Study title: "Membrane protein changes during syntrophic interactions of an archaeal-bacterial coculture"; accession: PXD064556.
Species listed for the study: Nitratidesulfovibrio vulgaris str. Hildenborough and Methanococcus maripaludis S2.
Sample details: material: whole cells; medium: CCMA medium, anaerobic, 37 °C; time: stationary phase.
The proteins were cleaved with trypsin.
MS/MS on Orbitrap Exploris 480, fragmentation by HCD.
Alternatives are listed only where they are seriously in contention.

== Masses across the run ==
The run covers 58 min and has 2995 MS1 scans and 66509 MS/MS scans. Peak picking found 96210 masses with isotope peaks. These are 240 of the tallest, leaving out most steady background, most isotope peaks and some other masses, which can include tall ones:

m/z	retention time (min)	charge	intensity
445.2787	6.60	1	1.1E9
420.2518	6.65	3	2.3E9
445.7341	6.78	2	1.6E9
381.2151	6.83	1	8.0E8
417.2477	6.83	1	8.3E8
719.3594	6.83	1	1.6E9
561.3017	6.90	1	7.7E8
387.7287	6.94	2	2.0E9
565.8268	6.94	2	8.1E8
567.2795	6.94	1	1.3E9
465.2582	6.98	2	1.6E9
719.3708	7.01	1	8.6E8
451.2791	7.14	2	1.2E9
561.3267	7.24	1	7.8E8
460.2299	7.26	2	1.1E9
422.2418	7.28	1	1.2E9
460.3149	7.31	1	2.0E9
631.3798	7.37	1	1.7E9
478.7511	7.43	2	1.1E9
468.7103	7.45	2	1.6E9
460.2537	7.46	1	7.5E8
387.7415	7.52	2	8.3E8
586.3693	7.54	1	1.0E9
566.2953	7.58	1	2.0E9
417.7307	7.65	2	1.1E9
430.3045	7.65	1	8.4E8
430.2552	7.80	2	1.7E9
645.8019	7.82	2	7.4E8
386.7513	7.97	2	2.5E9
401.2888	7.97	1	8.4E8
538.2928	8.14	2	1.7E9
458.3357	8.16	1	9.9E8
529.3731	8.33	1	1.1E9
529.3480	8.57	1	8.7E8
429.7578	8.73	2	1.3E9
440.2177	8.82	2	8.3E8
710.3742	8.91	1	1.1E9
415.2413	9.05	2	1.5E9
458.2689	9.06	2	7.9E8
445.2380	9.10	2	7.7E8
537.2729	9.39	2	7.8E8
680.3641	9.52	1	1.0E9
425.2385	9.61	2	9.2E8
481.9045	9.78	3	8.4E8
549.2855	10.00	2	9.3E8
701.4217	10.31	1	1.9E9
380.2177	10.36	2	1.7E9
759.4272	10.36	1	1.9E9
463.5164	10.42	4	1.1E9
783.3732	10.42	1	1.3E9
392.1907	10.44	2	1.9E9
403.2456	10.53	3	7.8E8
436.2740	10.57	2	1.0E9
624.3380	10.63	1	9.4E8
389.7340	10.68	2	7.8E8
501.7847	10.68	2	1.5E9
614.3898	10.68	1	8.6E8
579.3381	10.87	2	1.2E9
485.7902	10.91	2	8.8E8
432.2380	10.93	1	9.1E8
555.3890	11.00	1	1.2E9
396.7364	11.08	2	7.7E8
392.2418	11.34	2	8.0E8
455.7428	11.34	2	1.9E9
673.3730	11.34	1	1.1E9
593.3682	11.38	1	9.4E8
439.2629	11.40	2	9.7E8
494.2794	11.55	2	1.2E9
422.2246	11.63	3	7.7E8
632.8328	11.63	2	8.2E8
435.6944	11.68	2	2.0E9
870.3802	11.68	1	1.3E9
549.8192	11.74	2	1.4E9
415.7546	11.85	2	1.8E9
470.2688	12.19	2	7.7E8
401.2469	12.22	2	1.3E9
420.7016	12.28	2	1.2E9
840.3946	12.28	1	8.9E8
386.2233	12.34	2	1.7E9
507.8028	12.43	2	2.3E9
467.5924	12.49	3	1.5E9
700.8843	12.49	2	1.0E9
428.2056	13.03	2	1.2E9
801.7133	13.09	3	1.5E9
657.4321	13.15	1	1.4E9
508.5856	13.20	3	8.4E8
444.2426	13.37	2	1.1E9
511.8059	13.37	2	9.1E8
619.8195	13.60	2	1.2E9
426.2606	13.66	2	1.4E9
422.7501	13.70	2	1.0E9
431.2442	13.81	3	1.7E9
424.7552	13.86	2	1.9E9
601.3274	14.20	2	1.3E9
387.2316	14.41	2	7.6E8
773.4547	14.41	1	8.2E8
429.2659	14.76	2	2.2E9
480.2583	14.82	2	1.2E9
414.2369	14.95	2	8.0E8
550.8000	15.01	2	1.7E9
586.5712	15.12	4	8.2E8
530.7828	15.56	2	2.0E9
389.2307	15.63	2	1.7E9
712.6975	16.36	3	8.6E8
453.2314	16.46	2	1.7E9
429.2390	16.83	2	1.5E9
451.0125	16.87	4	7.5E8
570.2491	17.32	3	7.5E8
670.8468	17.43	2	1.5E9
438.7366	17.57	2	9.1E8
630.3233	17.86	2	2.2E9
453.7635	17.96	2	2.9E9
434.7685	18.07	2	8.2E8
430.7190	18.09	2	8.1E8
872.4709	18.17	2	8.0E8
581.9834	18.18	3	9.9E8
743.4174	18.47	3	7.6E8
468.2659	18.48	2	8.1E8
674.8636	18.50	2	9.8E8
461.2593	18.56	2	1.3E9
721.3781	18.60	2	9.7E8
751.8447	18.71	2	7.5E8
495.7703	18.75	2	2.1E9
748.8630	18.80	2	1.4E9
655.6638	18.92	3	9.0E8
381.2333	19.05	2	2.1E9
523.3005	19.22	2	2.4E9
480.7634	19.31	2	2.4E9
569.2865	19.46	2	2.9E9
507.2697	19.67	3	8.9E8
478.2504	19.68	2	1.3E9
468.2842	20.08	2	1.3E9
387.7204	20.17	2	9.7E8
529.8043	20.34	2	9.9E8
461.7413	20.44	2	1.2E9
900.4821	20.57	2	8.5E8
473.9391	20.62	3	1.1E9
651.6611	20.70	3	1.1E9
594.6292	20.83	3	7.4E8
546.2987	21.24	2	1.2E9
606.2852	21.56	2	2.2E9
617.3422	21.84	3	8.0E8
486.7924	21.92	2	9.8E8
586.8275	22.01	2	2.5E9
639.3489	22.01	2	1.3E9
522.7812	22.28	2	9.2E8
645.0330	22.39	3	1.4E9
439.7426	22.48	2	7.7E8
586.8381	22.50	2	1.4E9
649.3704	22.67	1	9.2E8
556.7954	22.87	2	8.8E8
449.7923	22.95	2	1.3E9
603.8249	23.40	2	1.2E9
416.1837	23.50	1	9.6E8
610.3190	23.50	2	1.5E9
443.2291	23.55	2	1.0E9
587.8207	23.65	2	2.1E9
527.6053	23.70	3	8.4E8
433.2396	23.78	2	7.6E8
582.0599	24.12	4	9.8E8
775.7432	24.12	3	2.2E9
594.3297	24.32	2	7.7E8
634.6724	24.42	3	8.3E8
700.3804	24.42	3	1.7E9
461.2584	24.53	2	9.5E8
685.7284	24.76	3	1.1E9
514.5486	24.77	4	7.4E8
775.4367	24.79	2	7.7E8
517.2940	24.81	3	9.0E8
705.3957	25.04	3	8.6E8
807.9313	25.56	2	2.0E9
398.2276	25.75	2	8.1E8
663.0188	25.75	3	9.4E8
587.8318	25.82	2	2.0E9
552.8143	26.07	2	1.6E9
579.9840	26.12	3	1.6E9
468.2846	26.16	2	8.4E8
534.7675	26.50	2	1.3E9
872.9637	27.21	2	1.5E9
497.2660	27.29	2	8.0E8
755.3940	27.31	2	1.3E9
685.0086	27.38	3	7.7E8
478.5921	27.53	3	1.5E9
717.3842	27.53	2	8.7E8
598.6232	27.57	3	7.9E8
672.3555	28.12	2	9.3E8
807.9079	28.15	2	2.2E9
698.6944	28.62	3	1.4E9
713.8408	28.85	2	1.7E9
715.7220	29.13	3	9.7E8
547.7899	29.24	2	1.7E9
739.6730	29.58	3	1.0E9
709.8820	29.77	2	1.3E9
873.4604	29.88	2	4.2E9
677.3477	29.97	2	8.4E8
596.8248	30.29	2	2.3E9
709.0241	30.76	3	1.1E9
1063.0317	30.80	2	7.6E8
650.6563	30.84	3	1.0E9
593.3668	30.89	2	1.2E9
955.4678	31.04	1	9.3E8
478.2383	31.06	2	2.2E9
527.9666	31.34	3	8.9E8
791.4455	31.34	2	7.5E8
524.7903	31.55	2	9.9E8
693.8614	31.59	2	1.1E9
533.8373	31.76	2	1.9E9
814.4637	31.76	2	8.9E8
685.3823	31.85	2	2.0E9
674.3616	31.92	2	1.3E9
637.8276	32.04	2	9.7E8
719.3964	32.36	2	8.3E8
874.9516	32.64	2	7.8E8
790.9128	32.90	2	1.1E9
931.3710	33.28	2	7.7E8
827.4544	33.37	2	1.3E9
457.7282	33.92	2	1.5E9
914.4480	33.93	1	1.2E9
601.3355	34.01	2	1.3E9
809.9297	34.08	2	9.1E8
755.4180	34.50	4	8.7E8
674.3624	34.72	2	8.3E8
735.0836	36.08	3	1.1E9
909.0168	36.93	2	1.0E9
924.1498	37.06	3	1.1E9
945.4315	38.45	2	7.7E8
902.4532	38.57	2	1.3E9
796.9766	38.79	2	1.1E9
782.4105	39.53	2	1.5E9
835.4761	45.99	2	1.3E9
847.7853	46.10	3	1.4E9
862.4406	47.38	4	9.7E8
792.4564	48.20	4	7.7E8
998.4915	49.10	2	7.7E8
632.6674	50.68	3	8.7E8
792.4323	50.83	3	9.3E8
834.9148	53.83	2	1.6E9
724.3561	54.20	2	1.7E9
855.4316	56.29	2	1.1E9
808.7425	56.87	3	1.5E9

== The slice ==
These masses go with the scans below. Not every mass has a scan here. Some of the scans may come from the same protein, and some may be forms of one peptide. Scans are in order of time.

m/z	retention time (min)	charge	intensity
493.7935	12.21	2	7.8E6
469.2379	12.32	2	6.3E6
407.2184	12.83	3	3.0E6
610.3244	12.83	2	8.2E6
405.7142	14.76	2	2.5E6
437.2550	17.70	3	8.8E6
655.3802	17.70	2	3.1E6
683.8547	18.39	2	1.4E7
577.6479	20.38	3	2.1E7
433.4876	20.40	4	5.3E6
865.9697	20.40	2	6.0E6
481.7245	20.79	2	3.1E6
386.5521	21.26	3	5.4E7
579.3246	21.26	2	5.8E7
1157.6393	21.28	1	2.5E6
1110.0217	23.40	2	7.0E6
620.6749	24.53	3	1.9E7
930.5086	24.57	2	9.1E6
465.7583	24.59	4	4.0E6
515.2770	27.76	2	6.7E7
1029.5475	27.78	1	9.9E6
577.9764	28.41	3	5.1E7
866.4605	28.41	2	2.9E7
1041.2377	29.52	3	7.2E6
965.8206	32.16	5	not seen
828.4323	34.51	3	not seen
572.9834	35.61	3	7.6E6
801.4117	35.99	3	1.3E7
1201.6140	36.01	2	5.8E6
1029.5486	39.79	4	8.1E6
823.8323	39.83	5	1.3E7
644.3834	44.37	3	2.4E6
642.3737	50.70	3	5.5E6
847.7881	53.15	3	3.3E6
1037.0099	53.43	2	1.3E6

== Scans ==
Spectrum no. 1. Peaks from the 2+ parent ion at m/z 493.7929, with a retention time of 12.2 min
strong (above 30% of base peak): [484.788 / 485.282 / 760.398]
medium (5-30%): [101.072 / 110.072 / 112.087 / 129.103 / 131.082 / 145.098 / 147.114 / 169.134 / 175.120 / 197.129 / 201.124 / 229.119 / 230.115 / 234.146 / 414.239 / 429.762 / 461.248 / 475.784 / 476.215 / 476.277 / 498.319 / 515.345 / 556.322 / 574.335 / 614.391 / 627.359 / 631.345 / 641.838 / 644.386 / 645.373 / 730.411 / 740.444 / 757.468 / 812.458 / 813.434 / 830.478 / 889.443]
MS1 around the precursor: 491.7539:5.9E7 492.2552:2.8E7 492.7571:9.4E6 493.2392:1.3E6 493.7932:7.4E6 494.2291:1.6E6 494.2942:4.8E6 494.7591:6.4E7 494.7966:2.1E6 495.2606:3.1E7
ID: QTLEALRR [secure, 99%]
Source protein: Serine/threonine protein kinase, putative (DVU_0479, Q72ET9, Nitratidesulfovibrio vulgaris)
Peak identities: 101.072: a1, 112.087: immonium R-NH3, 175.120: y1, 230.115: b2, 429.762: y7^2, 484.788: p-H2O^2, 485.282: p-NH3^2, 498.319: y4-NH3, 515.345: y4, 627.359: y5-NH3, 644.386: y5, 740.444: y6-NH3, 757.468: y6, 812.458: b7
Looks chimeric with: VEDALNATR, charge 2, m/z 494.76; its peaks: 229.119: b2, 461.248: y4, 574.335: y5, 645.373: y6, 760.398: y7, 889.443: y8

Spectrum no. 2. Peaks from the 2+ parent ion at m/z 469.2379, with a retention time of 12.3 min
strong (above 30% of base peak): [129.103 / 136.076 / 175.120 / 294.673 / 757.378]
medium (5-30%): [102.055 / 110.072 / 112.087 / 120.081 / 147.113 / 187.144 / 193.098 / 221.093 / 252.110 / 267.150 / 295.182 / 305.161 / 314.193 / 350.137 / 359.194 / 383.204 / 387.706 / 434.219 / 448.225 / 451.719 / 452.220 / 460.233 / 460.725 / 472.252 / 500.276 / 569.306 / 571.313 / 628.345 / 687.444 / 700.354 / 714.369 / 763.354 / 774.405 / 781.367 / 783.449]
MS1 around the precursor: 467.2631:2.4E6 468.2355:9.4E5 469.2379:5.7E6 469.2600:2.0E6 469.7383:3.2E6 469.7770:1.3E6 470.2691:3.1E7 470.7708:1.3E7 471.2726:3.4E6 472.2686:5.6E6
ID: YGEAWRR [secure, 99%]
Source protein: Isoprenylcysteine carboxyl methyltransferase (DVU_2407, Q729E4, Nitratidesulfovibrio vulgaris)
Peak identities: 102.055: immonium E, 112.087: immonium R-NH3, 136.076: immonium Y, 175.120: y1, 193.098: a2, 221.093: b2, 294.673: y4^2, 314.193: y2-NH3, 350.137: b3, 359.194: y5^2, 387.706: y6^2, 460.233: p-H2O^2, 460.725: p-NH3^2, 500.276: y3-NH3, 571.313: y4-NH3, 700.354: y5-NH3, 757.378: y6-NH3, 763.354: b6, 774.405: y6

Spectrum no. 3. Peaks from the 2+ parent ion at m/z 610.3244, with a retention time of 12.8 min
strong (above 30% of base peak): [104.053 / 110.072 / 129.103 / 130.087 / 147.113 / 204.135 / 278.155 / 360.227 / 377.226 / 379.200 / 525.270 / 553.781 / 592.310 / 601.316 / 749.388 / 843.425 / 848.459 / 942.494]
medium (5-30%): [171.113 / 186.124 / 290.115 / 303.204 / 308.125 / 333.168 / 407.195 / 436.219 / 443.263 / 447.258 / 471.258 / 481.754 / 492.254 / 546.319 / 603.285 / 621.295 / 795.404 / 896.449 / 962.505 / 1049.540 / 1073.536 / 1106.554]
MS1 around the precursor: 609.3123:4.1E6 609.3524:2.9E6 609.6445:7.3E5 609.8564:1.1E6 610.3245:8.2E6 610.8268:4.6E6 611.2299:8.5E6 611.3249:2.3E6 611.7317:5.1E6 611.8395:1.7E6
ID: LGSNVKEDVMK [secure, 99%]
Source protein: Argininosuccinate lyase (argH, O74026, Methanococcus maripaludis)
Peak identities: 104.053: immonium M, 129.103: y1-H2O, 130.087: y1-NH3, 147.113: y1, 171.113: b2, 278.155: y2, 377.226: y3, 443.263: a5, 471.258: b5, 481.754: y8^2, 492.254: y4, 525.270: y9^2, 553.781: y10^2, 601.316: p-H2O^2, 603.285: y5-H2O, 621.295: y5, 749.388: y6, 843.425: b8, 848.459: y7, 942.494: b9, 962.505: y8, 1049.540: y9, 1073.536: b10, 1106.554: y10

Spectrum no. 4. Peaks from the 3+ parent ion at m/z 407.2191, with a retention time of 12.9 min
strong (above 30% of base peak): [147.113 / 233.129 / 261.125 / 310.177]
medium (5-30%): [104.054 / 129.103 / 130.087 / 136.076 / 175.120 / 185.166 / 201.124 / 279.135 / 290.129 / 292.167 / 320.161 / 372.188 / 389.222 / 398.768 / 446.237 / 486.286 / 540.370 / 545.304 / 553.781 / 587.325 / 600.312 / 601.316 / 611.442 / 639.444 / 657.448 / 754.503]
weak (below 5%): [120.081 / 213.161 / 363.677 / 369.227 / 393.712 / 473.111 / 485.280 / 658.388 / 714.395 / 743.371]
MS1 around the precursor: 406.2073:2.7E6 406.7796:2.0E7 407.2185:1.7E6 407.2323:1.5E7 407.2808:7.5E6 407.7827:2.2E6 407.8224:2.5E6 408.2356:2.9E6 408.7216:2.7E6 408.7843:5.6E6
ID: LGSNVKEDVMK [favoured, 75%]
Source protein: Argininosuccinate lyase (argH, O74026, Methanococcus maripaludis), if the peptide is right
Peak identities: 104.054: immonium M, 129.103: y1-H2O, 130.087: y1-NH3, 147.113: y1, 261.125: y2-NH3, 372.188: b4, 553.781: y10^2

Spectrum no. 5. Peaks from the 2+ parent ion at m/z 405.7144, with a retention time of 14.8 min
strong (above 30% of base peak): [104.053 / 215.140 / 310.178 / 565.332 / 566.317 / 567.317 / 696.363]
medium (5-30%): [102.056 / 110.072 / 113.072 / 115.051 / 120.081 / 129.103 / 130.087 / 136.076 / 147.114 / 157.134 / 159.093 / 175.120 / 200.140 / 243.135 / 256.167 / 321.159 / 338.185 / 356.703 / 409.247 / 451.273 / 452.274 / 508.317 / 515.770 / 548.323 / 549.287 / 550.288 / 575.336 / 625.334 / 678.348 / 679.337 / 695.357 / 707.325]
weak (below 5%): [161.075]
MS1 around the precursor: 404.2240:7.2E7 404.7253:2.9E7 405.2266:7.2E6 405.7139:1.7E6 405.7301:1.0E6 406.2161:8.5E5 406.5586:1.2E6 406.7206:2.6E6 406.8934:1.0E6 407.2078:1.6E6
ID: GGMGVVYK [secure, 99%]
Source protein: Serine/threonine protein kinase, putative (DVU_0479, Q72ET9, Nitratidesulfovibrio vulgaris)
Peak identities: 104.053: immonium M, 115.051: b2, 129.103: y1-H2O, 130.087: y1-NH3, 136.076: immonium Y, 147.114: y1, 256.167: internal GVV, 310.178: y2, 409.247: y3, 508.317: y4, 565.332: y5

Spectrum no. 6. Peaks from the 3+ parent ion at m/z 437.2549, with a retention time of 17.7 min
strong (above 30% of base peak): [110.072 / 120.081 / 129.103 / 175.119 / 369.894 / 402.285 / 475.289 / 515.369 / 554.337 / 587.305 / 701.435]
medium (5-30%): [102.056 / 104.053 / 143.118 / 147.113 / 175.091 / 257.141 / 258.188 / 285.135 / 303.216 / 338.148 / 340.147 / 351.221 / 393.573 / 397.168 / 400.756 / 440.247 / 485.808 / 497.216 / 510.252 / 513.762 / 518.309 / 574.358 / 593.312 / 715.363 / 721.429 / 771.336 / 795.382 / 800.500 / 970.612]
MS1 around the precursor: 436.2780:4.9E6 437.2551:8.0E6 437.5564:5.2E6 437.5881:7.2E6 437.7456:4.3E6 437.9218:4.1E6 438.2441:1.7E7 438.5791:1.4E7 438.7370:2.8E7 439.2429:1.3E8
ID: MAHGIVGELVKR [secure, 99%]
Source protein: Argininosuccinate lyase (argH, O74026, Methanococcus maripaludis)
Peak identities: 102.056: immonium E, 104.053: immonium M, 110.072: immonium H, 175.091: a2, 175.119: y1, 258.188: y4^2, 303.216: y2, 340.147: b3, 351.221: y6^2, 369.894: y10^3, 393.573: y11^3, 397.168: b4, 400.756: y7^2, 402.285: y3, 485.808: y9^2, 510.252: b5, 515.369: y4, 554.337: y10^2, 701.435: y6, 795.382: b8, 800.500: y7, 970.612: y9

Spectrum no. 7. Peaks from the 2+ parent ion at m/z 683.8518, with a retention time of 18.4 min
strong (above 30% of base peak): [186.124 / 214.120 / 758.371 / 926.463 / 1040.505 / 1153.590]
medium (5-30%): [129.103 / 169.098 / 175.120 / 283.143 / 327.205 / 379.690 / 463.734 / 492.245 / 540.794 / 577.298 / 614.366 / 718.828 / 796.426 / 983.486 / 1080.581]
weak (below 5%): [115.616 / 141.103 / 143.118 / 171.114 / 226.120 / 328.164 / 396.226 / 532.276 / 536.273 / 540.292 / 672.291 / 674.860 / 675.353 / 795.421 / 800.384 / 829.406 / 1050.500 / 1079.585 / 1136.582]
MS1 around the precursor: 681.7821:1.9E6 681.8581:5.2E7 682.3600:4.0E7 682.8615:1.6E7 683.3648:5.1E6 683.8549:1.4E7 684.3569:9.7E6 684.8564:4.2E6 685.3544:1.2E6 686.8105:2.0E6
ID: NVIGGPAPEEVER [probable, 90%]
Source protein: Argininosuccinate lyase (argH, O74026, Methanococcus maripaludis)
Peak identities: 141.103: internal PA-CO, 143.118: internal IG-CO, 169.098: internal PA, 171.114: internal IG, 175.120: y1, 186.124: a2, 214.120: b2, 226.120: internal GPA, 283.143: internal GGPA, 327.205: b3, 379.690: y6^2, 463.734: y8^2, 492.245: y9^2, 532.276: y4, 577.298: y11^2, 758.371: y6, 829.406: y7, 926.463: y8, 983.486: y9, 1040.505: y10, 1153.590: y11

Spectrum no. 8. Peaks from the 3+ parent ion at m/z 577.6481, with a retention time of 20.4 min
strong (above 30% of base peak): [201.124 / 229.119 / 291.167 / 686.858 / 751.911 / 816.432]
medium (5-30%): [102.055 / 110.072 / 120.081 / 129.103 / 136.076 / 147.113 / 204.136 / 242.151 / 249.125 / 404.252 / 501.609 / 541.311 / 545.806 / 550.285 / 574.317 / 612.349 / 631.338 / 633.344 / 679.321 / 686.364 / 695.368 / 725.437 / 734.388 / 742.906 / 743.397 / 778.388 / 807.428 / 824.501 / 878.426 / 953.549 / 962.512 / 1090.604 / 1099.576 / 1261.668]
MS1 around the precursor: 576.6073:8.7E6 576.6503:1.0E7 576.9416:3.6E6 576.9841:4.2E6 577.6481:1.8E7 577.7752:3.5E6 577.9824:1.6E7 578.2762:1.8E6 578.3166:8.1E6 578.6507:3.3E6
ID: VELQNGHEVLAHISGK [secure, 99%]
Source protein: Translation initiation factor IF-1 1 (infA1, P61686, Nitratidesulfovibrio vulgaris)
Peak identities: 102.055: immonium E, 110.072: immonium H, 129.103: y1-H2O, 147.113: y1, 201.124: a2, 204.136: y2, 229.119: b2, 242.151: internal LQ, 291.167: y3, 404.252: y4, 501.609: y14^3, 541.311: y5, 545.806: y10^2, 574.317: y11^2, 612.349: y6, 631.338: y12^2, 686.364: y13-H2O^2, 686.858: y13-NH3^2, 695.368: y13^2, 725.437: y7, 742.906: y14-H2O^2, 743.397: y14-NH3^2, 751.911: y14^2, 778.388: b7, 807.428: y15-H2O^2, 816.432: y15^2, 824.501: y8, 953.549: y9, 1090.604: y10, 1261.668: y12

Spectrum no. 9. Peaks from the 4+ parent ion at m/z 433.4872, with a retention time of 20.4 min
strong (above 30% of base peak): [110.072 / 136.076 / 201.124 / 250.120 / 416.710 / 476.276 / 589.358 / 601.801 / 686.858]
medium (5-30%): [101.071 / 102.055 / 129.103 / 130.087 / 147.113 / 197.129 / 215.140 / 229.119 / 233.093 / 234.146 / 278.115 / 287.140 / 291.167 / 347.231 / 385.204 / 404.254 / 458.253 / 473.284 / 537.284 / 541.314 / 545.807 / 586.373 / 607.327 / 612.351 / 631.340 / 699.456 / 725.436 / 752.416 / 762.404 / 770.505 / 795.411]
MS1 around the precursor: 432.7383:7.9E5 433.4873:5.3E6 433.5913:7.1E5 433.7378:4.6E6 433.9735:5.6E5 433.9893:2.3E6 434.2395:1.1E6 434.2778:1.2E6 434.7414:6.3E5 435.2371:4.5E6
The same neutral mass as scan 8, at another charge and at about the same time. Recurring here: scan 8's y1, y3, y4, y5, y6, y7, y10^2 and y12^2.
ID: VELQNGHEVLAHISGK [secure, 99%]
Source protein: Translation initiation factor IF-1 1 (infA1, P61686, Nitratidesulfovibrio vulgaris)
Peak identities: 101.071: immonium Q, 102.055: immonium E, 110.072: immonium H, 129.103: y1-H2O, 130.087: y1-NH3, 147.113: y1, 201.124: a2, 229.119: b2, 291.167: y3, 404.254: y4, 541.314: y5, 545.807: y10^2, 612.351: y6, 631.340: y12^2, 686.858: y13-NH3^2, 725.436: y7

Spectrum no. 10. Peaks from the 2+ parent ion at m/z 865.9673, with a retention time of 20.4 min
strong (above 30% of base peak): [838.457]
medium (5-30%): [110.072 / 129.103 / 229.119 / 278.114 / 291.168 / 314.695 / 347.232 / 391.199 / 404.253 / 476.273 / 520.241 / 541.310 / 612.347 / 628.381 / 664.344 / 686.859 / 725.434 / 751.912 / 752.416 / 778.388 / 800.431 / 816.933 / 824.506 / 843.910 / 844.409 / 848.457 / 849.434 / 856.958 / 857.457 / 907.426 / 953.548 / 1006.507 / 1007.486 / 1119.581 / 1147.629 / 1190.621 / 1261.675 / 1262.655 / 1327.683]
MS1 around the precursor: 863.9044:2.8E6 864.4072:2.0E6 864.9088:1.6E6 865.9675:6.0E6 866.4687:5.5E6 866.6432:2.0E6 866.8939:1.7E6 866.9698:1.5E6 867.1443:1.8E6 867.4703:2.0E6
Same neutral mass as scan 9, in a different charge state and at about the same time. Recurring here: that scan's b2, y3, y4, y5, y6 and y7.
ID: VELQNGHEVLAHISGK [secure, 99%]
Source protein: Translation initiation factor IF-1 1 (infA1, P61686, Nitratidesulfovibrio vulgaris)
Peak identities: 110.072: immonium H, 129.103: y1-H2O, 229.119: b2, 291.168: y3, 404.253: y4, 541.310: y5, 612.347: y6, 664.344: b12^2, 686.859: y13-NH3^2, 725.434: y7, 751.912: y14^2, 752.416: y14^2 iso1, 778.388: b7, 824.506: y8, 856.958: p-H2O^2, 857.457: p-NH3^2, 907.426: b8, 953.548: y9, 1006.507: b9, 1119.581: b10, 1147.629: y11, 1190.621: b11, 1261.675: y12, 1327.683: b12

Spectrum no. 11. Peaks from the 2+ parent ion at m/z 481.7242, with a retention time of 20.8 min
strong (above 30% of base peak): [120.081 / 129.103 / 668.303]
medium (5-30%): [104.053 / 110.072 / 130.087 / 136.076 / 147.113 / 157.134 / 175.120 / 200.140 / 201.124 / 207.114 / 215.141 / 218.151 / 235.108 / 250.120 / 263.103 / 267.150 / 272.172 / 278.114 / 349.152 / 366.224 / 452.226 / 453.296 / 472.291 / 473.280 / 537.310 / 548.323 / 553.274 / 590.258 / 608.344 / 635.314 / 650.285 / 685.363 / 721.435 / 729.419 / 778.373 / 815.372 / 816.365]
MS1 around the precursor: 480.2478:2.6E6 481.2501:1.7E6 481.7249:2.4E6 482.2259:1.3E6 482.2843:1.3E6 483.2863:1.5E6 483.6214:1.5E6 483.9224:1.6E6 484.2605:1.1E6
ID: FFDTYNR [secure, 99%]
Source protein: Argininosuccinate lyase (argH, O74026, Methanococcus maripaludis)
Peak identities: 120.081: immonium F, 136.076: immonium Y, 175.120: y1, 235.108: internal FD-CO, 250.120: internal YN-CO, 263.103: internal FD, 267.150: a2, 278.114: internal YN, 452.226: y3, 553.274: y4, 650.285: y5-H2O, 668.303: y5, 815.372: y6

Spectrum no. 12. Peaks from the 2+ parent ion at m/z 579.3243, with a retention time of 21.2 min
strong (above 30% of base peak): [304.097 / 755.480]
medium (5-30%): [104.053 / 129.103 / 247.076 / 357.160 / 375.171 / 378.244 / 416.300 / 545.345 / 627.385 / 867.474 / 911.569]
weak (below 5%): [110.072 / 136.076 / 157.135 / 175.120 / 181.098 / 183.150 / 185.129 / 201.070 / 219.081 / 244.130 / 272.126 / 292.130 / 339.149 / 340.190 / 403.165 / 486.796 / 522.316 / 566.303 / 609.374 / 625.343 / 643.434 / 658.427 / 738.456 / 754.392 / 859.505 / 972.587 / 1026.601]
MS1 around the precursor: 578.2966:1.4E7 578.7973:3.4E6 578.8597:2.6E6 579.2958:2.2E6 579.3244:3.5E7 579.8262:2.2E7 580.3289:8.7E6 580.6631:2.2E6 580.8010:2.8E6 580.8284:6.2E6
ID: MDGVPIELRK [secure, 99%]
Source protein: Tungsten-containing formylmethanofuran dehydrogenase 2 subunit B (fwdB, Q6LWL8, Methanococcus maripaludis)
Peak identities: 104.053: immonium M, 129.103: y1-H2O, 219.081: a2, 247.076: b2, 272.126: internal DGV, 304.097: b3, 340.190: internal PIE, 375.171: a4, 378.244: y6^2, 403.165: b4, 416.300: y3, 545.345: y4, 609.374: internal PIELR, 658.427: y5, 738.456: y6-NH3, 755.480: y6, 911.569: y8, 1026.601: y9

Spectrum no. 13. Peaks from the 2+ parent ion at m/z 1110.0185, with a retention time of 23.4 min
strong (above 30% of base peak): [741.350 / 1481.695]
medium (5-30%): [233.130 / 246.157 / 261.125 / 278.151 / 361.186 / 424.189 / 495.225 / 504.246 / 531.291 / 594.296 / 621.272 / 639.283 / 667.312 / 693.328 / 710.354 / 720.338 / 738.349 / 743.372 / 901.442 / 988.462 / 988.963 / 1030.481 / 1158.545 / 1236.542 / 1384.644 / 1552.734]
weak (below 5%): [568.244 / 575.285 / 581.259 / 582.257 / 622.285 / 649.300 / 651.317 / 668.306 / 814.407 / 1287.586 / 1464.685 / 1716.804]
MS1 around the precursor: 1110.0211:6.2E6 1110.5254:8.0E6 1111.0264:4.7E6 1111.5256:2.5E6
ID: VGSPYYAPPEQESAPDAVDAR [secure, 99%]
Source protein: Serine/threonine protein kinase, putative (DVU_0479, Q72ET9, Nitratidesulfovibrio vulgaris)
Peak identities: 233.130: internal PY-CO, 246.157: y2, 261.125: internal PY, 361.186: y3, 424.189: internal PYY, 495.225: internal PYYA, 504.246: b5, 531.291: y5, 581.259: internal PPEQE, 649.300: b6-H2O, 667.312: b6, 710.354: a7, 720.338: b7-H2O, 738.349: b7, 741.350: y14^2, 743.372: y7, 814.407: y8, 901.442: y9, 988.462: y18^2, 988.963: y18^2 iso1, 1030.481: y10, 1158.545: y11, 1287.586: y12, 1384.644: y13, 1481.695: y14, 1552.734: y15

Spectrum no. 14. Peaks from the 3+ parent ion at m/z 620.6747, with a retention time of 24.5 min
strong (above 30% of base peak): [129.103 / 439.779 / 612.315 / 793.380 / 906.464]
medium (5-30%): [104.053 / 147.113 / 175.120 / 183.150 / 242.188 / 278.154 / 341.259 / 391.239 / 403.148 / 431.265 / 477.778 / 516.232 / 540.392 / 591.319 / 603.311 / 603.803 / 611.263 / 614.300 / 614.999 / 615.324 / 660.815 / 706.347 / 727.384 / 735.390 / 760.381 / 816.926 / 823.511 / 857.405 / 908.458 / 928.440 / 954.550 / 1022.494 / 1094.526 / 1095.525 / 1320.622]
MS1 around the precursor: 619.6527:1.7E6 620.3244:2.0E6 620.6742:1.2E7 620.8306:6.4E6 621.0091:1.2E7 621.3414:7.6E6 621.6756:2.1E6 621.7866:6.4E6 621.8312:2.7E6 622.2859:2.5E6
ID: KVIKAPEGMLSDAEIMK [secure, 99%]
Source protein: Tungsten-containing formylmethanofuran dehydrogenase 2 subunit B (fwdB, Q6LWL8, Methanococcus maripaludis)
Peak identities: 104.053: immonium M, 129.103: y1-H2O, 147.113: y1, 242.188: internal IK, 278.154: y2, 341.259: b3, 391.239: y3, 403.148: internal SDAE, 477.778: b9^2, 540.392: b5, 591.319: y5, 614.999: p-NH3^3, 660.815: y12^2, 706.347: y6, 735.390: b14^2, 760.381: y14^2, 793.380: y7, 816.926: y15^2, 823.511: b8, 906.464: y8, 954.550: b9, 1094.526: y10, 1095.525: y10 iso1, 1320.622: y12

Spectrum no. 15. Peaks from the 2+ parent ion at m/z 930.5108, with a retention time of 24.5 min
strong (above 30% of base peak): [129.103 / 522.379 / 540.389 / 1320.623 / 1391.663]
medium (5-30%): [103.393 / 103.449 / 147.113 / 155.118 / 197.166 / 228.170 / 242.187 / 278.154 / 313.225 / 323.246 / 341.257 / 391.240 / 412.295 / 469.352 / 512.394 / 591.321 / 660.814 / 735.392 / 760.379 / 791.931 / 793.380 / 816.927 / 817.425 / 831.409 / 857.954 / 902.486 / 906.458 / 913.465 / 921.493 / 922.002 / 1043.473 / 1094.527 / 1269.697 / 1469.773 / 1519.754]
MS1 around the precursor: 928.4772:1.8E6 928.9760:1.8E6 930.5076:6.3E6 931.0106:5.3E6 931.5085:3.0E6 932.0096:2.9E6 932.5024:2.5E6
Same neutral mass as scan 14, at another charge and at about the same time. Recurring here: that scan's y5, y7, y8, y10, y12, y12^2, y14^2 and y15^2.
ID: KVIKAPEGMLSDAEIMK [secure, 99%]
Source protein: Tungsten-containing formylmethanofuran dehydrogenase 2 subunit B (fwdB, Q6LWL8, Methanococcus maripaludis)
Peak identities: 129.103: y1-H2O, 147.113: y1, 228.170: b2, 242.187: internal IK, 278.154: y2, 313.225: internal IKA, 323.246: b3-H2O, 341.257: b3, 391.240: y3, 412.295: internal VIKA, 469.352: b4, 512.394: a5, 522.379: b5-H2O, 540.389: b5, 591.321: y5, 660.814: y12^2, 735.392: b14^2, 760.379: y14^2, 791.931: b15^2, 793.380: y7, 816.927: y15^2, 817.425: y15^2 iso1, 857.954: y16-NH3^2, 906.458: y8, 921.493: p-H2O^2, 922.002: p-NH3^2, 1094.527: y10, 1269.697: b12, 1320.623: y12, 1391.663: y13, 1469.773: b14, 1519.754: y14

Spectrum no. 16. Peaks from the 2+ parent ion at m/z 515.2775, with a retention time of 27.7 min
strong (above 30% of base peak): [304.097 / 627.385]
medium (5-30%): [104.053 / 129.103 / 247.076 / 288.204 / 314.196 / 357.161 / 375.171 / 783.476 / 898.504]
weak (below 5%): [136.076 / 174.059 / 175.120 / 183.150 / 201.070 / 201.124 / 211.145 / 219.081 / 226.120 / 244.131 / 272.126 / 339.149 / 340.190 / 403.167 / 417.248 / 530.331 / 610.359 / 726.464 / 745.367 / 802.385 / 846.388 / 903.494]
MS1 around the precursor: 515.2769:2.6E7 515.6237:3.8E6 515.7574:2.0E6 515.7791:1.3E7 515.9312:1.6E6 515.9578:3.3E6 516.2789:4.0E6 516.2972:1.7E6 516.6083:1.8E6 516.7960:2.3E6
Compared with scan 12, this peptide measures about 128.09 Da lighter. Recurring here: scan 12's b2, b3 and b4. Moved by the same mass, divided by the ion's charge: that scan's y3 to 288.204 (y2 here), y4 to 417.248 (y3 here), y5 to 530.331 (y4 here), y6 to 627.385 (y5 here), y6^2 to 314.196 (y5^2 here).
ID: MDGVPIELR [secure, 99%]
Source protein: Tungsten-containing formylmethanofuran dehydrogenase 2 subunit B (fwdB, Q6LWL8, Methanococcus maripaludis)
Peak identities: 104.053: immonium M, 175.120: y1, 183.150: internal PI-CO, 211.145: internal PI, 219.081: a2, 247.076: b2, 272.126: internal DGV, 288.204: y2, 304.097: b3, 314.196: y5^2, 340.190: internal PIE, 375.171: a4, 403.167: b4, 417.248: y3, 530.331: y4, 610.359: y5-NH3, 627.385: y5, 783.476: y7, 898.504: y8

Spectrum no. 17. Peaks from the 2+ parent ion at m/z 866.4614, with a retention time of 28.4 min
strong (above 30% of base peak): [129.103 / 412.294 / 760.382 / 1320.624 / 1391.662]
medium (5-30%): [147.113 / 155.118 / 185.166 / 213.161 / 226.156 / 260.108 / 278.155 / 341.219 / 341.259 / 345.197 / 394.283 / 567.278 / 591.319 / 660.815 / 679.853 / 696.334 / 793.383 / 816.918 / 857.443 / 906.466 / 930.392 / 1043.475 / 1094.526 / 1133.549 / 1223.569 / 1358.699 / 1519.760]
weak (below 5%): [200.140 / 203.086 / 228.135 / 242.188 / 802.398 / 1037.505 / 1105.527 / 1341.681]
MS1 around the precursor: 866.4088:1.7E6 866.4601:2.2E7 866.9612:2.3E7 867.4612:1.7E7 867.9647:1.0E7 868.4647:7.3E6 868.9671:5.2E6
Against scan 14, the neutral mass is about 128.09 Da lighter. Recurring here: that scan's y5, y7, y8, y10, y12, y12^2, y14^2 and y15^2. Shifted by that mass: that scan's b3 to 213.161 (b2 here), b5 to 412.294 (b4 here).
ID: VIKAPEGMLSDAEIMK [secure, 99%]
Source protein: Tungsten-containing formylmethanofuran dehydrogenase 2 subunit B (fwdB, Q6LWL8, Methanococcus maripaludis)
Peak identities: 129.103: y1-H2O, 147.113: y1, 185.166: a2, 200.140: internal KA, 213.161: b2, 242.188: internal IK, 278.155: y2, 341.259: b3, 394.283: b4-H2O, 412.294: b4, 591.319: y5, 660.815: y12^2, 696.334: y13^2, 760.382: y14^2, 793.383: y7, 816.918: y15^2, 906.466: y8, 1037.505: y9, 1094.526: y10, 1223.569: y11, 1320.624: y12, 1341.681: b13, 1391.662: y13, 1519.760: y14

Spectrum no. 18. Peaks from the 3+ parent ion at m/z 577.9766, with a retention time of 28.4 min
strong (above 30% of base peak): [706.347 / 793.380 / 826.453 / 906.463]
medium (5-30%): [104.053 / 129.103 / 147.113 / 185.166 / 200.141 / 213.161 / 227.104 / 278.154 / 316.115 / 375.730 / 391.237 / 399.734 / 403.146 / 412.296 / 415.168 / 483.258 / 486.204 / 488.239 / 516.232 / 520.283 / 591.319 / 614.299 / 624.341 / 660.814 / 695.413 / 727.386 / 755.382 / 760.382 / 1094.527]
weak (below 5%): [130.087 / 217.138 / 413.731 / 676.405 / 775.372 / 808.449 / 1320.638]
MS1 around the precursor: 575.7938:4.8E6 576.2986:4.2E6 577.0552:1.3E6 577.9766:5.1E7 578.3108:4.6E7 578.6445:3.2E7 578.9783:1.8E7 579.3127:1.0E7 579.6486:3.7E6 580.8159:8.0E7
Same neutral mass as scan 17, in a different charge state and at about the same time. Recurring here: that scan's y1, y2, y5, y7, y8, y10, y12^2 and y14^2.
ID: VIKAPEGMLSDAEIMK [secure, 99%]
Source protein: Tungsten-containing formylmethanofuran dehydrogenase 2 subunit B (fwdB, Q6LWL8, Methanococcus maripaludis)
Peak identities: 104.053: immonium M, 129.103: y1-H2O, 130.087: y1-NH3, 147.113: y1, 185.166: a2, 200.141: internal KA, 213.161: b2, 227.104: internal PE, 278.154: y2, 316.115: internal DAE, 391.237: y3, 403.146: internal SDAE, 412.296: b4, 413.731: b8^2, 415.168: internal PEGM, 520.283: y4, 591.319: y5, 660.814: y12^2, 695.413: b7, 706.347: y6, 760.382: y14^2, 775.372: y7-H2O, 793.380: y7, 808.449: b8-H2O, 826.453: b8, 906.463: y8, 1094.527: y10

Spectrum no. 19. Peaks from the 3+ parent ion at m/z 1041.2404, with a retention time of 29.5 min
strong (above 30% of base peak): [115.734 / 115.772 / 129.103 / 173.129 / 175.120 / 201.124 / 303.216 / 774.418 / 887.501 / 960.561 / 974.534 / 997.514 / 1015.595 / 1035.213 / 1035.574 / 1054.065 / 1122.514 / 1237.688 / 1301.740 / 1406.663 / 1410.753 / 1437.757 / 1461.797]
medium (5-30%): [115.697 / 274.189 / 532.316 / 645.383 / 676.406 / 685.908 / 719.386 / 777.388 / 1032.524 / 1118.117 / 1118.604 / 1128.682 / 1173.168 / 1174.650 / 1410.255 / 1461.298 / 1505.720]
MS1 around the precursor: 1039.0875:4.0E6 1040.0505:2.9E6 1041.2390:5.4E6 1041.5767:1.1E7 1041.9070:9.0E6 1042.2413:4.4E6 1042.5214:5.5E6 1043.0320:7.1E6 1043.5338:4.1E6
ID: no reliable match

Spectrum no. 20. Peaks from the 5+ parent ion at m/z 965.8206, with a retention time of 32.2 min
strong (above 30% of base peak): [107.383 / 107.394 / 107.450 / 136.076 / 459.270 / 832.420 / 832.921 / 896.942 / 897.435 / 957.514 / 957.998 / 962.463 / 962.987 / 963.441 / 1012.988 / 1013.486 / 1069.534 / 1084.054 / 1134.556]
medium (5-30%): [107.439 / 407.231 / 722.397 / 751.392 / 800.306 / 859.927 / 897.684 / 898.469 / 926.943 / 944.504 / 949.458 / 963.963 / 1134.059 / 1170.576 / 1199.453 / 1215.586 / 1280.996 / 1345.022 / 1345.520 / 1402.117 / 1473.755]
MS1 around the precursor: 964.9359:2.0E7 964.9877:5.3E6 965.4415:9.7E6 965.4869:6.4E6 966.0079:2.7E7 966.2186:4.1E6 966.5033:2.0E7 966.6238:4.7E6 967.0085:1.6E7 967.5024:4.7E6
ID: unassigned

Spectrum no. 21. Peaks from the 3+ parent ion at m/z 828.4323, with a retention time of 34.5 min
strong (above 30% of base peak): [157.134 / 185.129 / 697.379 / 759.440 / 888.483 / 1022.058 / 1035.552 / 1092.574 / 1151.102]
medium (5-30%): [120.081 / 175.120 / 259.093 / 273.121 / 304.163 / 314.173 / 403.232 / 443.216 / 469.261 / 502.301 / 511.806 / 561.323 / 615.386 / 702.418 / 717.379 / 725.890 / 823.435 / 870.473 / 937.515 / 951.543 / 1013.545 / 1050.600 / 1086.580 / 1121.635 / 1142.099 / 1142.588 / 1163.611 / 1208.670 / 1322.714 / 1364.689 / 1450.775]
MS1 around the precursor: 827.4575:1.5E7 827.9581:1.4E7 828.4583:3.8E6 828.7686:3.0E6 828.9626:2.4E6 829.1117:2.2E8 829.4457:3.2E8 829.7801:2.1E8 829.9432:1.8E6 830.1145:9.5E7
ID: no peptide assigned
Some peaks fit a peptide that may have been co-isolated: AIEEPLRQIASNAGFEGSIVVER, charge 3, m/z 829.11; its peaks: 175.120: y1, 185.129: b2, 304.163: y2, 314.173: b3, 403.232: y3, 443.216: b4, 502.301: y4, 615.386: y5, 702.418: y6, 759.440: y7, 888.483: y8, 937.515: b8, 1035.552: y9, 1050.600: b9, 1092.574: y10, 1121.635: b10, 1163.611: y11, 1208.670: b11, 1322.714: b12, 1364.689: y13

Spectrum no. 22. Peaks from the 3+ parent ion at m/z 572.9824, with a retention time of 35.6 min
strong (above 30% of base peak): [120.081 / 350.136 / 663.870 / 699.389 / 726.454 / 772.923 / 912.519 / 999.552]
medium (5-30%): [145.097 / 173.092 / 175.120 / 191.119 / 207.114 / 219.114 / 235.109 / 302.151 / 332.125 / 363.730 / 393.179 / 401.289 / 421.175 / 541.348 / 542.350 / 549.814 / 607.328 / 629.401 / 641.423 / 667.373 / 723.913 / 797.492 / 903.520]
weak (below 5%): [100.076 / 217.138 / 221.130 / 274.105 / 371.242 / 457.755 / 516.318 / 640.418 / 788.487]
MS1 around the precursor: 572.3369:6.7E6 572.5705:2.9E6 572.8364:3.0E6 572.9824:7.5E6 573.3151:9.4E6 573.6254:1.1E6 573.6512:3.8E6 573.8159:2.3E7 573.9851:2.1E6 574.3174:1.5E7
ID: ATFALDALWRPASAAR [probable, 90%]
Source protein: Serine/threonine protein kinase, putative (DVU_0479, Q72ET9, Nitratidesulfovibrio vulgaris)
Peak identities: 120.081: immonium F, 145.097: a2, 173.092: b2, 175.120: y1, 302.151: b3-H2O, 457.755: y8^2, 549.814: y10^2, 607.328: y11^2, 663.870: y12^2, 699.389: y13^2, 772.923: y14^2
Looks chimeric with: FSDAPLDLLR, charge 2, m/z 573.81; its peaks: 235.109: b2, 350.136: b3, 401.289: y3, 421.175: b4, 516.318: y4, 629.401: y5, 726.454: y6, 797.492: y7, 912.519: y8, 999.552: y9

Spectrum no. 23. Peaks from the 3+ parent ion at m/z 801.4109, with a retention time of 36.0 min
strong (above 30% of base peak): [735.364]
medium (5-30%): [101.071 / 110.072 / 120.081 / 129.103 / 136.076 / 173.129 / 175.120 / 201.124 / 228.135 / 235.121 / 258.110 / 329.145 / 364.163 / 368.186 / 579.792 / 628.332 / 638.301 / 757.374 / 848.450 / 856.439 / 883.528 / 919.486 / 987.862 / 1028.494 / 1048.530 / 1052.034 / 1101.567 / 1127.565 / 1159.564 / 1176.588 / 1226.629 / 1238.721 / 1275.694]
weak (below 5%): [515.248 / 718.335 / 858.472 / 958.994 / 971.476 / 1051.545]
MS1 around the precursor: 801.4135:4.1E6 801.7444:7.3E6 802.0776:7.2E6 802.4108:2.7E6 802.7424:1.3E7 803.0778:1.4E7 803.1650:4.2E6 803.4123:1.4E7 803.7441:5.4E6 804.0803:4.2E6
ID: AKEDAIEVDGVVQEALPNAMFR [secure, 99%]
Source protein: Translation initiation factor IF-1 1 (infA1, P61686, Nitratidesulfovibrio vulgaris)
Peak identities: 101.071: immonium Q, 120.081: immonium F, 175.120: y1, 228.135: internal VQ, 258.110: internal QE, 329.145: internal QEA, 368.186: y6^2, 515.248: b5, 579.792: y10-H2O^2, 628.332: b6, 718.335: y6-NH3, 735.364: y6, 757.374: b7, 848.450: y7, 856.439: b8, 919.486: y8, 971.476: b9, 1028.494: b10, 1048.530: y9, 1127.565: b11, 1159.564: y10-NH3, 1176.588: y10, 1226.629: b12

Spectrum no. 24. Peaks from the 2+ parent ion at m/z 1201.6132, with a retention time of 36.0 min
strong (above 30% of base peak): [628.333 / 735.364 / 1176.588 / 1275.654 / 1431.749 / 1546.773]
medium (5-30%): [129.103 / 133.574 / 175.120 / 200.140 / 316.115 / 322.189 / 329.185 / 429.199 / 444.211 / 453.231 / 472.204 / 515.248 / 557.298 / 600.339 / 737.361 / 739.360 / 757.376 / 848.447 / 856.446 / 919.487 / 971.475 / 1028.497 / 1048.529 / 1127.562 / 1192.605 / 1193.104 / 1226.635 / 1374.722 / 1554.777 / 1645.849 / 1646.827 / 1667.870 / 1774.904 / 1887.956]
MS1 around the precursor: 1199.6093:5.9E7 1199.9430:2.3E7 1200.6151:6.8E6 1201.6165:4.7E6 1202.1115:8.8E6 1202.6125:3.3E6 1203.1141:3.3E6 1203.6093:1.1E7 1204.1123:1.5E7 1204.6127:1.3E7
Same neutral mass as scan 23, in a different charge state and at about the same time. Shared peaks include scan 23's b11, b12, y1, y6, y7, y8, y9 and y10.
ID: AKEDAIEVDGVVQEALPNAMFR [secure, 99%]
Source protein: Translation initiation factor IF-1 1 (infA1, P61686, Nitratidesulfovibrio vulgaris)
Peak identities: 175.120: y1, 200.140: b2, 316.115: internal EDA, 322.189: y2, 329.185: b3, 429.199: internal EDAI, 444.211: b4, 453.231: y3, 515.248: b5, 600.339: a6, 628.333: b6, 735.364: y6, 739.360: b7-H2O, 757.376: b7, 848.447: y7, 856.446: b8, 919.487: y8, 971.475: b9, 1028.497: b10, 1048.529: y9, 1127.562: b11, 1176.588: y10, 1192.605: p-H2O^2, 1193.104: p-NH3^2, 1226.635: b12, 1275.654: y11, 1374.722: y12, 1431.749: y13, 1546.773: y14, 1554.777: b15, 1645.849: y15, 1667.870: b16, 1774.904: y16, 1887.956: y17

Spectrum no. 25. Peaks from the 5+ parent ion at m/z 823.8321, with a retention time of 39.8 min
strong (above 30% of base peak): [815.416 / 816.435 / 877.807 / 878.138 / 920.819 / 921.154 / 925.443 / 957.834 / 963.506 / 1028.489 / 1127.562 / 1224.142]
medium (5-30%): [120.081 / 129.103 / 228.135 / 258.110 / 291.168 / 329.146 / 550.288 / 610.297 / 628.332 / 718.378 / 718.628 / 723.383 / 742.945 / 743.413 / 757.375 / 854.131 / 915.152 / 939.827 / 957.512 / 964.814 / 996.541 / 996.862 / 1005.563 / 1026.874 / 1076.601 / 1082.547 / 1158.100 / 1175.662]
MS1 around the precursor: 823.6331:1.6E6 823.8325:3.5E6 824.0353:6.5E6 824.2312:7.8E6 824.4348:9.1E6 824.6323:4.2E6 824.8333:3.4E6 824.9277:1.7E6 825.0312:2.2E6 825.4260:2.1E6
ID: AKEDAIEVDGVVQEALPNAMFRVELQNGHEVLAHISGK with an M+1 precursor [probable, 85%]
Source protein: Translation initiation factor IF-1 1 (infA1, P61686, Nitratidesulfovibrio vulgaris)
Peak identities: 120.081: immonium F, 129.103: y1-H2O, 228.135: internal VQ, 258.110: internal QE, 291.168: y3, 329.146: internal QEA, 628.332: b6, 743.413: y14-NH3^2, 757.375: b7, 816.435: y15^2, 854.131: y23^3, 877.807: y24^3, 878.138: y24^3 iso1, 920.819: y25^3, 921.154: y25^3 iso1, 963.506: y26^3, 996.541: y27^3, 1028.489: b10, 1127.562: b11, 1224.142: y22^2

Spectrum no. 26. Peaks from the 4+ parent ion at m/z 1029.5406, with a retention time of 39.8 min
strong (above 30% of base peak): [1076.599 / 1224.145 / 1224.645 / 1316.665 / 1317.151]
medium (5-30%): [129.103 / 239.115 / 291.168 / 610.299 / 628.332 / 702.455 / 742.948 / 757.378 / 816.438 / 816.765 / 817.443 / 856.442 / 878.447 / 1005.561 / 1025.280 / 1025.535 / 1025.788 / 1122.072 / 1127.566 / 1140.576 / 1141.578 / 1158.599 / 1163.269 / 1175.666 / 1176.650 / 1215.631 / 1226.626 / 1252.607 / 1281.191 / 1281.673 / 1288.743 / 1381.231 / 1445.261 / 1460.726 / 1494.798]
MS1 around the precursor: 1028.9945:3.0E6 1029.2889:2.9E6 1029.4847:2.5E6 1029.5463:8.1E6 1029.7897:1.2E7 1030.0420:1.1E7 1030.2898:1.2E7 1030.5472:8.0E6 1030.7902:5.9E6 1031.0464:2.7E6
ID: AKEDAIEVDGVVQEALPNAMFRVELQN[Deamidated]GHEVLAHISGK [outside chance, 20%] or AKEDAIEVDGVVQEALPNAMFRVELQNGHEVLAHISGK with an M+1 precursor [outside chance, 10%] or AKEDAIEVDGVVQEALPN[Deamidated]AMFRVELQNGHEVLAHISGK [outside chance, 5%]
Source protein: Translation initiation factor IF-1 1 (infA1, P61686, Nitratidesulfovibrio vulgaris), if the peptide is right
Peak identities for the first candidate: 129.103: y1-H2O, 291.168: y3, 628.332: b6, 757.378: b7, 816.765: y22^3, 856.442: b8, 1025.280: p-NH3^4, 1025.535: p-NH3^4 iso1, 1025.788: p-NH3^4 iso2, 1127.566: b11, 1163.269: y32^3, 1215.631: y22-H2O^2, 1224.645: y22^2, 1226.626: b12, 1281.191: y23^2, 1316.665: y24^2, 1381.231: y25^2, 1445.261: y26^2, 1494.798: y27^2

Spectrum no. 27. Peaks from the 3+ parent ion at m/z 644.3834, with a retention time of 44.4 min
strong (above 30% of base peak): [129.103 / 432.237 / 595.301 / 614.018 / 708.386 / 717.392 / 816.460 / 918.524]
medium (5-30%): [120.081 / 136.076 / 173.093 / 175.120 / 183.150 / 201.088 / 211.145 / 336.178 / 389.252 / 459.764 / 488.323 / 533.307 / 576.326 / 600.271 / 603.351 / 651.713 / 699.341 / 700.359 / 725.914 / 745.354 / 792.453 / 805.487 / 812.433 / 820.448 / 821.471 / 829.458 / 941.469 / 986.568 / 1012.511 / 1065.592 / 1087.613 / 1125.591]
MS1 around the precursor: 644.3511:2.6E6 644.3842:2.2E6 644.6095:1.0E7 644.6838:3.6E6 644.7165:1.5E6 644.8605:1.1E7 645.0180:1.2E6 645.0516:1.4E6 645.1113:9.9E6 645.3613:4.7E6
ID: AKLSTLNGELVTVLTIMK [uncertain, 60%]
Source protein: Argininosuccinate lyase (argH, O74026, Methanococcus maripaludis), if the peptide is right
Peak identities: 129.103: y1-H2O, 805.487: y7
Looks chimeric with: AEENRVIEAIKEKFPLLYWAR, charge 4, m/z 644.61; its peaks: 175.120: y1, 201.088: b2, 432.237: y3, 595.301: y4, 600.271: b5, 699.341: b6, 708.386: y5, 821.471: y6, 918.524: y7, 941.469: b8, 1012.511: b9, 1065.592: y8, 1125.591: b10

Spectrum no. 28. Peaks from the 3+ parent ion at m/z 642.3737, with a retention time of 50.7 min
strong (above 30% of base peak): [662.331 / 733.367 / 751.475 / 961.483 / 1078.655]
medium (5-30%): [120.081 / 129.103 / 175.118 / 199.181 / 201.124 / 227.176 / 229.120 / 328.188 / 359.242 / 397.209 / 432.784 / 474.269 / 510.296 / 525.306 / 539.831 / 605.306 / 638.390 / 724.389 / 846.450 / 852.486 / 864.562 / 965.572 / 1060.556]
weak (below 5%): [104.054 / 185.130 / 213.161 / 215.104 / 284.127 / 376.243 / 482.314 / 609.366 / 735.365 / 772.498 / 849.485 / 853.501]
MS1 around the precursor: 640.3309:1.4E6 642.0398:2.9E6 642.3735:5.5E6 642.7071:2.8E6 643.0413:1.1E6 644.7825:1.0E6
ID: LLKPADILVDLAGMDALR with an M+1 precursor [secure, 99%]
Source protein: Serine/threonine protein kinase, putative (DVU_0479, Q72ET9, Nitratidesulfovibrio vulgaris)
Peak identities: 104.054: immonium M, 175.118: y1, 185.130: internal LA, 199.181: a2, 201.124: internal DI-CO, 213.161: internal LV, 215.104: internal VD, 227.176: b2, 229.120: internal DI, 284.127: internal PAD, 328.188: internal LVD, 359.242: y3, 376.243: b7^2, 397.209: internal PADI, 432.784: b8^2, 474.269: y4, 482.314: b9^2, 510.296: internal PADIL, 539.831: b10^2, 605.306: y5, 609.366: internal PADILV, 638.390: b6, 662.331: y6, 733.367: y7, 751.475: b7, 846.450: y8, 864.562: b8, 961.483: y9, 1060.556: y10, 1078.655: b10

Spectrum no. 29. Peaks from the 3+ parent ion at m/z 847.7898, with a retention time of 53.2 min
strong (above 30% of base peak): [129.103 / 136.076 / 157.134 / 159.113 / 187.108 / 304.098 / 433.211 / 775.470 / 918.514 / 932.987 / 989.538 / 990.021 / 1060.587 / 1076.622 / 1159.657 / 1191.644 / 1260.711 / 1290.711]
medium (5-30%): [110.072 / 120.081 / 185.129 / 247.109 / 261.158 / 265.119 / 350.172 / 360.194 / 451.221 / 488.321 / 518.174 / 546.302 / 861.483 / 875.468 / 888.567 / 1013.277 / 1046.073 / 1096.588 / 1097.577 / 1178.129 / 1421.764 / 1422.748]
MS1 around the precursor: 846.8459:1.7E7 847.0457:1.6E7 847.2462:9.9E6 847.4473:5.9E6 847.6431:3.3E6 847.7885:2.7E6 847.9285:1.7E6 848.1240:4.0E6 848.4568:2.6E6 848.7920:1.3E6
ID: SVYTLIDSIQMVDGMISTVKVNK [secure, 99%]
Source protein: Argininosuccinate lyase (argH, O74026, Methanococcus maripaludis)
Peak identities: 129.103: y1-H2O, 136.076: immonium Y, 159.113: a2, 187.108: b2, 247.109: internal YT-H2O, 261.158: y2, 265.119: internal YT, 350.172: b3, 433.211: b4-H2O, 451.221: b4, 488.321: y4, 546.302: b5-H2O, 775.470: y7, 875.468: y16^2, 888.567: y8, 932.987: y17^2, 989.538: y18^2, 1046.073: y19^2, 1076.622: y10, 1096.588: y20^2, 1178.129: y21^2, 1191.644: y11, 1290.711: y12, 1421.764: y13
Looks chimeric with: DMGMTVAAGMAIQVTAK, charge 2, m/z 847.92; its peaks: 304.098: b3, 918.514: y9, 1060.587: y11, 1159.657: y12, 1260.711: y13

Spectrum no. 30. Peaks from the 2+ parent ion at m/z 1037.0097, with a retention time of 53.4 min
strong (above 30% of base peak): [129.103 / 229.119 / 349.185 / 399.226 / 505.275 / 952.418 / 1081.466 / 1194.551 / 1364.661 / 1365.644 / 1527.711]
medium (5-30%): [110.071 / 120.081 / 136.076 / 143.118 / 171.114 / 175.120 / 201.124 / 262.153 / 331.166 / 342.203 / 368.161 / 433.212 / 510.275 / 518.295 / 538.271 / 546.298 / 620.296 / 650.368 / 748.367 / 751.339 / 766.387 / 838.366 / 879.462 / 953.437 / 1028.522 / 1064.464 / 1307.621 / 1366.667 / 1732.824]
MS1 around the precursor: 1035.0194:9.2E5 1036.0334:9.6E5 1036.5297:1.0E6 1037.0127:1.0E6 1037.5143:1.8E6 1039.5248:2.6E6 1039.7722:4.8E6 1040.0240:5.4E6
ID: DLLGFYGIIENSMDGVSSR [secure, 99%]
Source protein: Argininosuccinate lyase (argH, O74026, Methanococcus maripaludis)
Peak identities: 120.081: immonium F, 136.076: immonium Y, 143.118: internal LG-CO, 171.114: internal LG, 175.120: y1, 201.124: a2, 229.119: b2, 262.153: y2, 331.166: internal GVSS, 342.203: b3, 349.185: y3, 368.161: internal GFY, 399.226: b4, 505.275: y5, 546.298: b5, 620.296: y6, 748.367: b7-H2O, 751.339: y7, 766.387: b7, 838.366: y8, 879.462: b8, 952.418: y9, 1081.466: y10, 1194.551: y11, 1307.621: y12, 1364.661: y13, 1527.711: y14

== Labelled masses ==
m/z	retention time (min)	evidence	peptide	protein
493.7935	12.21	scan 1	QTLEALRR	Serine/threonine protein kinase, putative (Q72ET9)
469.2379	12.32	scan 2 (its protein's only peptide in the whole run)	YGEAWRR	Isoprenylcysteine carboxyl methyltransferase (Q729E4) (rests on one peptide)
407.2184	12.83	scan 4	LGSNVKEDVMK (uncertain)	argH, if the peptide is right
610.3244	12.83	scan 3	LGSNVKEDVMK	argH
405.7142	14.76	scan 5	GGMGVVYK	Serine/threonine protein kinase, putative (Q72ET9)
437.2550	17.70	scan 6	MAHGIVGELVKR	argH
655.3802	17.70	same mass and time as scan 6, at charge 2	MAHGIVGELVKR	argH
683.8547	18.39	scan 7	NVIGGPAPEEVER	argH
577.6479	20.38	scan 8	VELQNGHEVLAHISGK	infA1
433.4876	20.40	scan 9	VELQNGHEVLAHISGK	infA1
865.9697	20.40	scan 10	VELQNGHEVLAHISGK	infA1
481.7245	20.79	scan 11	FFDTYNR	argH
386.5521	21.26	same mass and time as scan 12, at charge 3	MDGVPIELRK	fwdB
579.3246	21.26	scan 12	MDGVPIELRK	fwdB
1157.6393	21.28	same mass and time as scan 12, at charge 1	MDGVPIELRK	fwdB
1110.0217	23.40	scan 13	VGSPYYAPPEQESAPDAVDAR	Serine/threonine protein kinase, putative (Q72ET9)
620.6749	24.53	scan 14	KVIKAPEGMLSDAEIMK	fwdB
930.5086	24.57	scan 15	KVIKAPEGMLSDAEIMK	fwdB
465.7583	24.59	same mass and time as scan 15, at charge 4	KVIKAPEGMLSDAEIMK	fwdB
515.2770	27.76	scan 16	MDGVPIELR	fwdB
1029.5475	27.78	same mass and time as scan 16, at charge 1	MDGVPIELR	fwdB
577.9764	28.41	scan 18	VIKAPEGMLSDAEIMK	fwdB
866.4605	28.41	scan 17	VIKAPEGMLSDAEIMK	fwdB
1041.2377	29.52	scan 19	unknown	-
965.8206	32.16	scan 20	unknown	-
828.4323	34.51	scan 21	unknown	-
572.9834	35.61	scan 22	ATFALDALWRPASAAR	Serine/threonine protein kinase, putative (Q72ET9)
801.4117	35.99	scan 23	AKEDAIEVDGVVQEALPNAMFR	infA1
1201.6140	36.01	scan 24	AKEDAIEVDGVVQEALPNAMFR	infA1
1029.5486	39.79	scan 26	AKEDAIEVDGVVQEALPNAMFRVELQN[Deamidated]GHEVLAHISGK (only a guess)	infA1, if the peptide is right
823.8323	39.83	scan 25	AKEDAIEVDGVVQEALPNAMFRVELQNGHEVLAHISGK with an M+1 precursor	infA1
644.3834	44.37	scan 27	AKLSTLNGELVTVLTIMK (uncertain)	argH, if the peptide is right
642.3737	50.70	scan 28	LLKPADILVDLAGMDALR with an M+1 precursor	Serine/threonine protein kinase, putative (Q72ET9)
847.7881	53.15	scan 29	SVYTLIDSIQMVDGMISTVKVNK	argH
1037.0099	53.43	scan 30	DLLGFYGIIENSMDGVSSR	argH

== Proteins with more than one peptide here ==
- Scans 1, 5, 13, 22 and 28: 5 peptides of Serine/threonine protein kinase, putative (DVU_0479, Q72ET9, Nitratidesulfovibrio vulgaris). These scans cover residues 15-22, 36-53, 123-130, 177-197 and 354-369 of its 499 residues.
- Scans 3, 6, 7, 11, 29 and 30: 6 peptides of Argininosuccinate lyase (argH, O74026, Methanococcus maripaludis). These scans cover residues 9-19, 183-189, 214-232, 331-353, 384-395 and 437-449 of its 481 residues. Scans 4 and 27 may belong here too.
- Scans 8, 9, 10, 23, 24 and 25: 3 peptides of Translation initiation factor IF-1 1 (infA1, P61686, Nitratidesulfovibrio vulgaris). These scans cover residues 2-39 of its 72 residues. Scan 26 may belong here too.
- Scans 12, 14, 15, 16, 17 and 18: 4 peptides of Tungsten-containing formylmethanofuran dehydrogenase 2 subunit B (fwdB, Q6LWL8, Methanococcus maripaludis). These scans cover residues 399-424 of its 434 residues.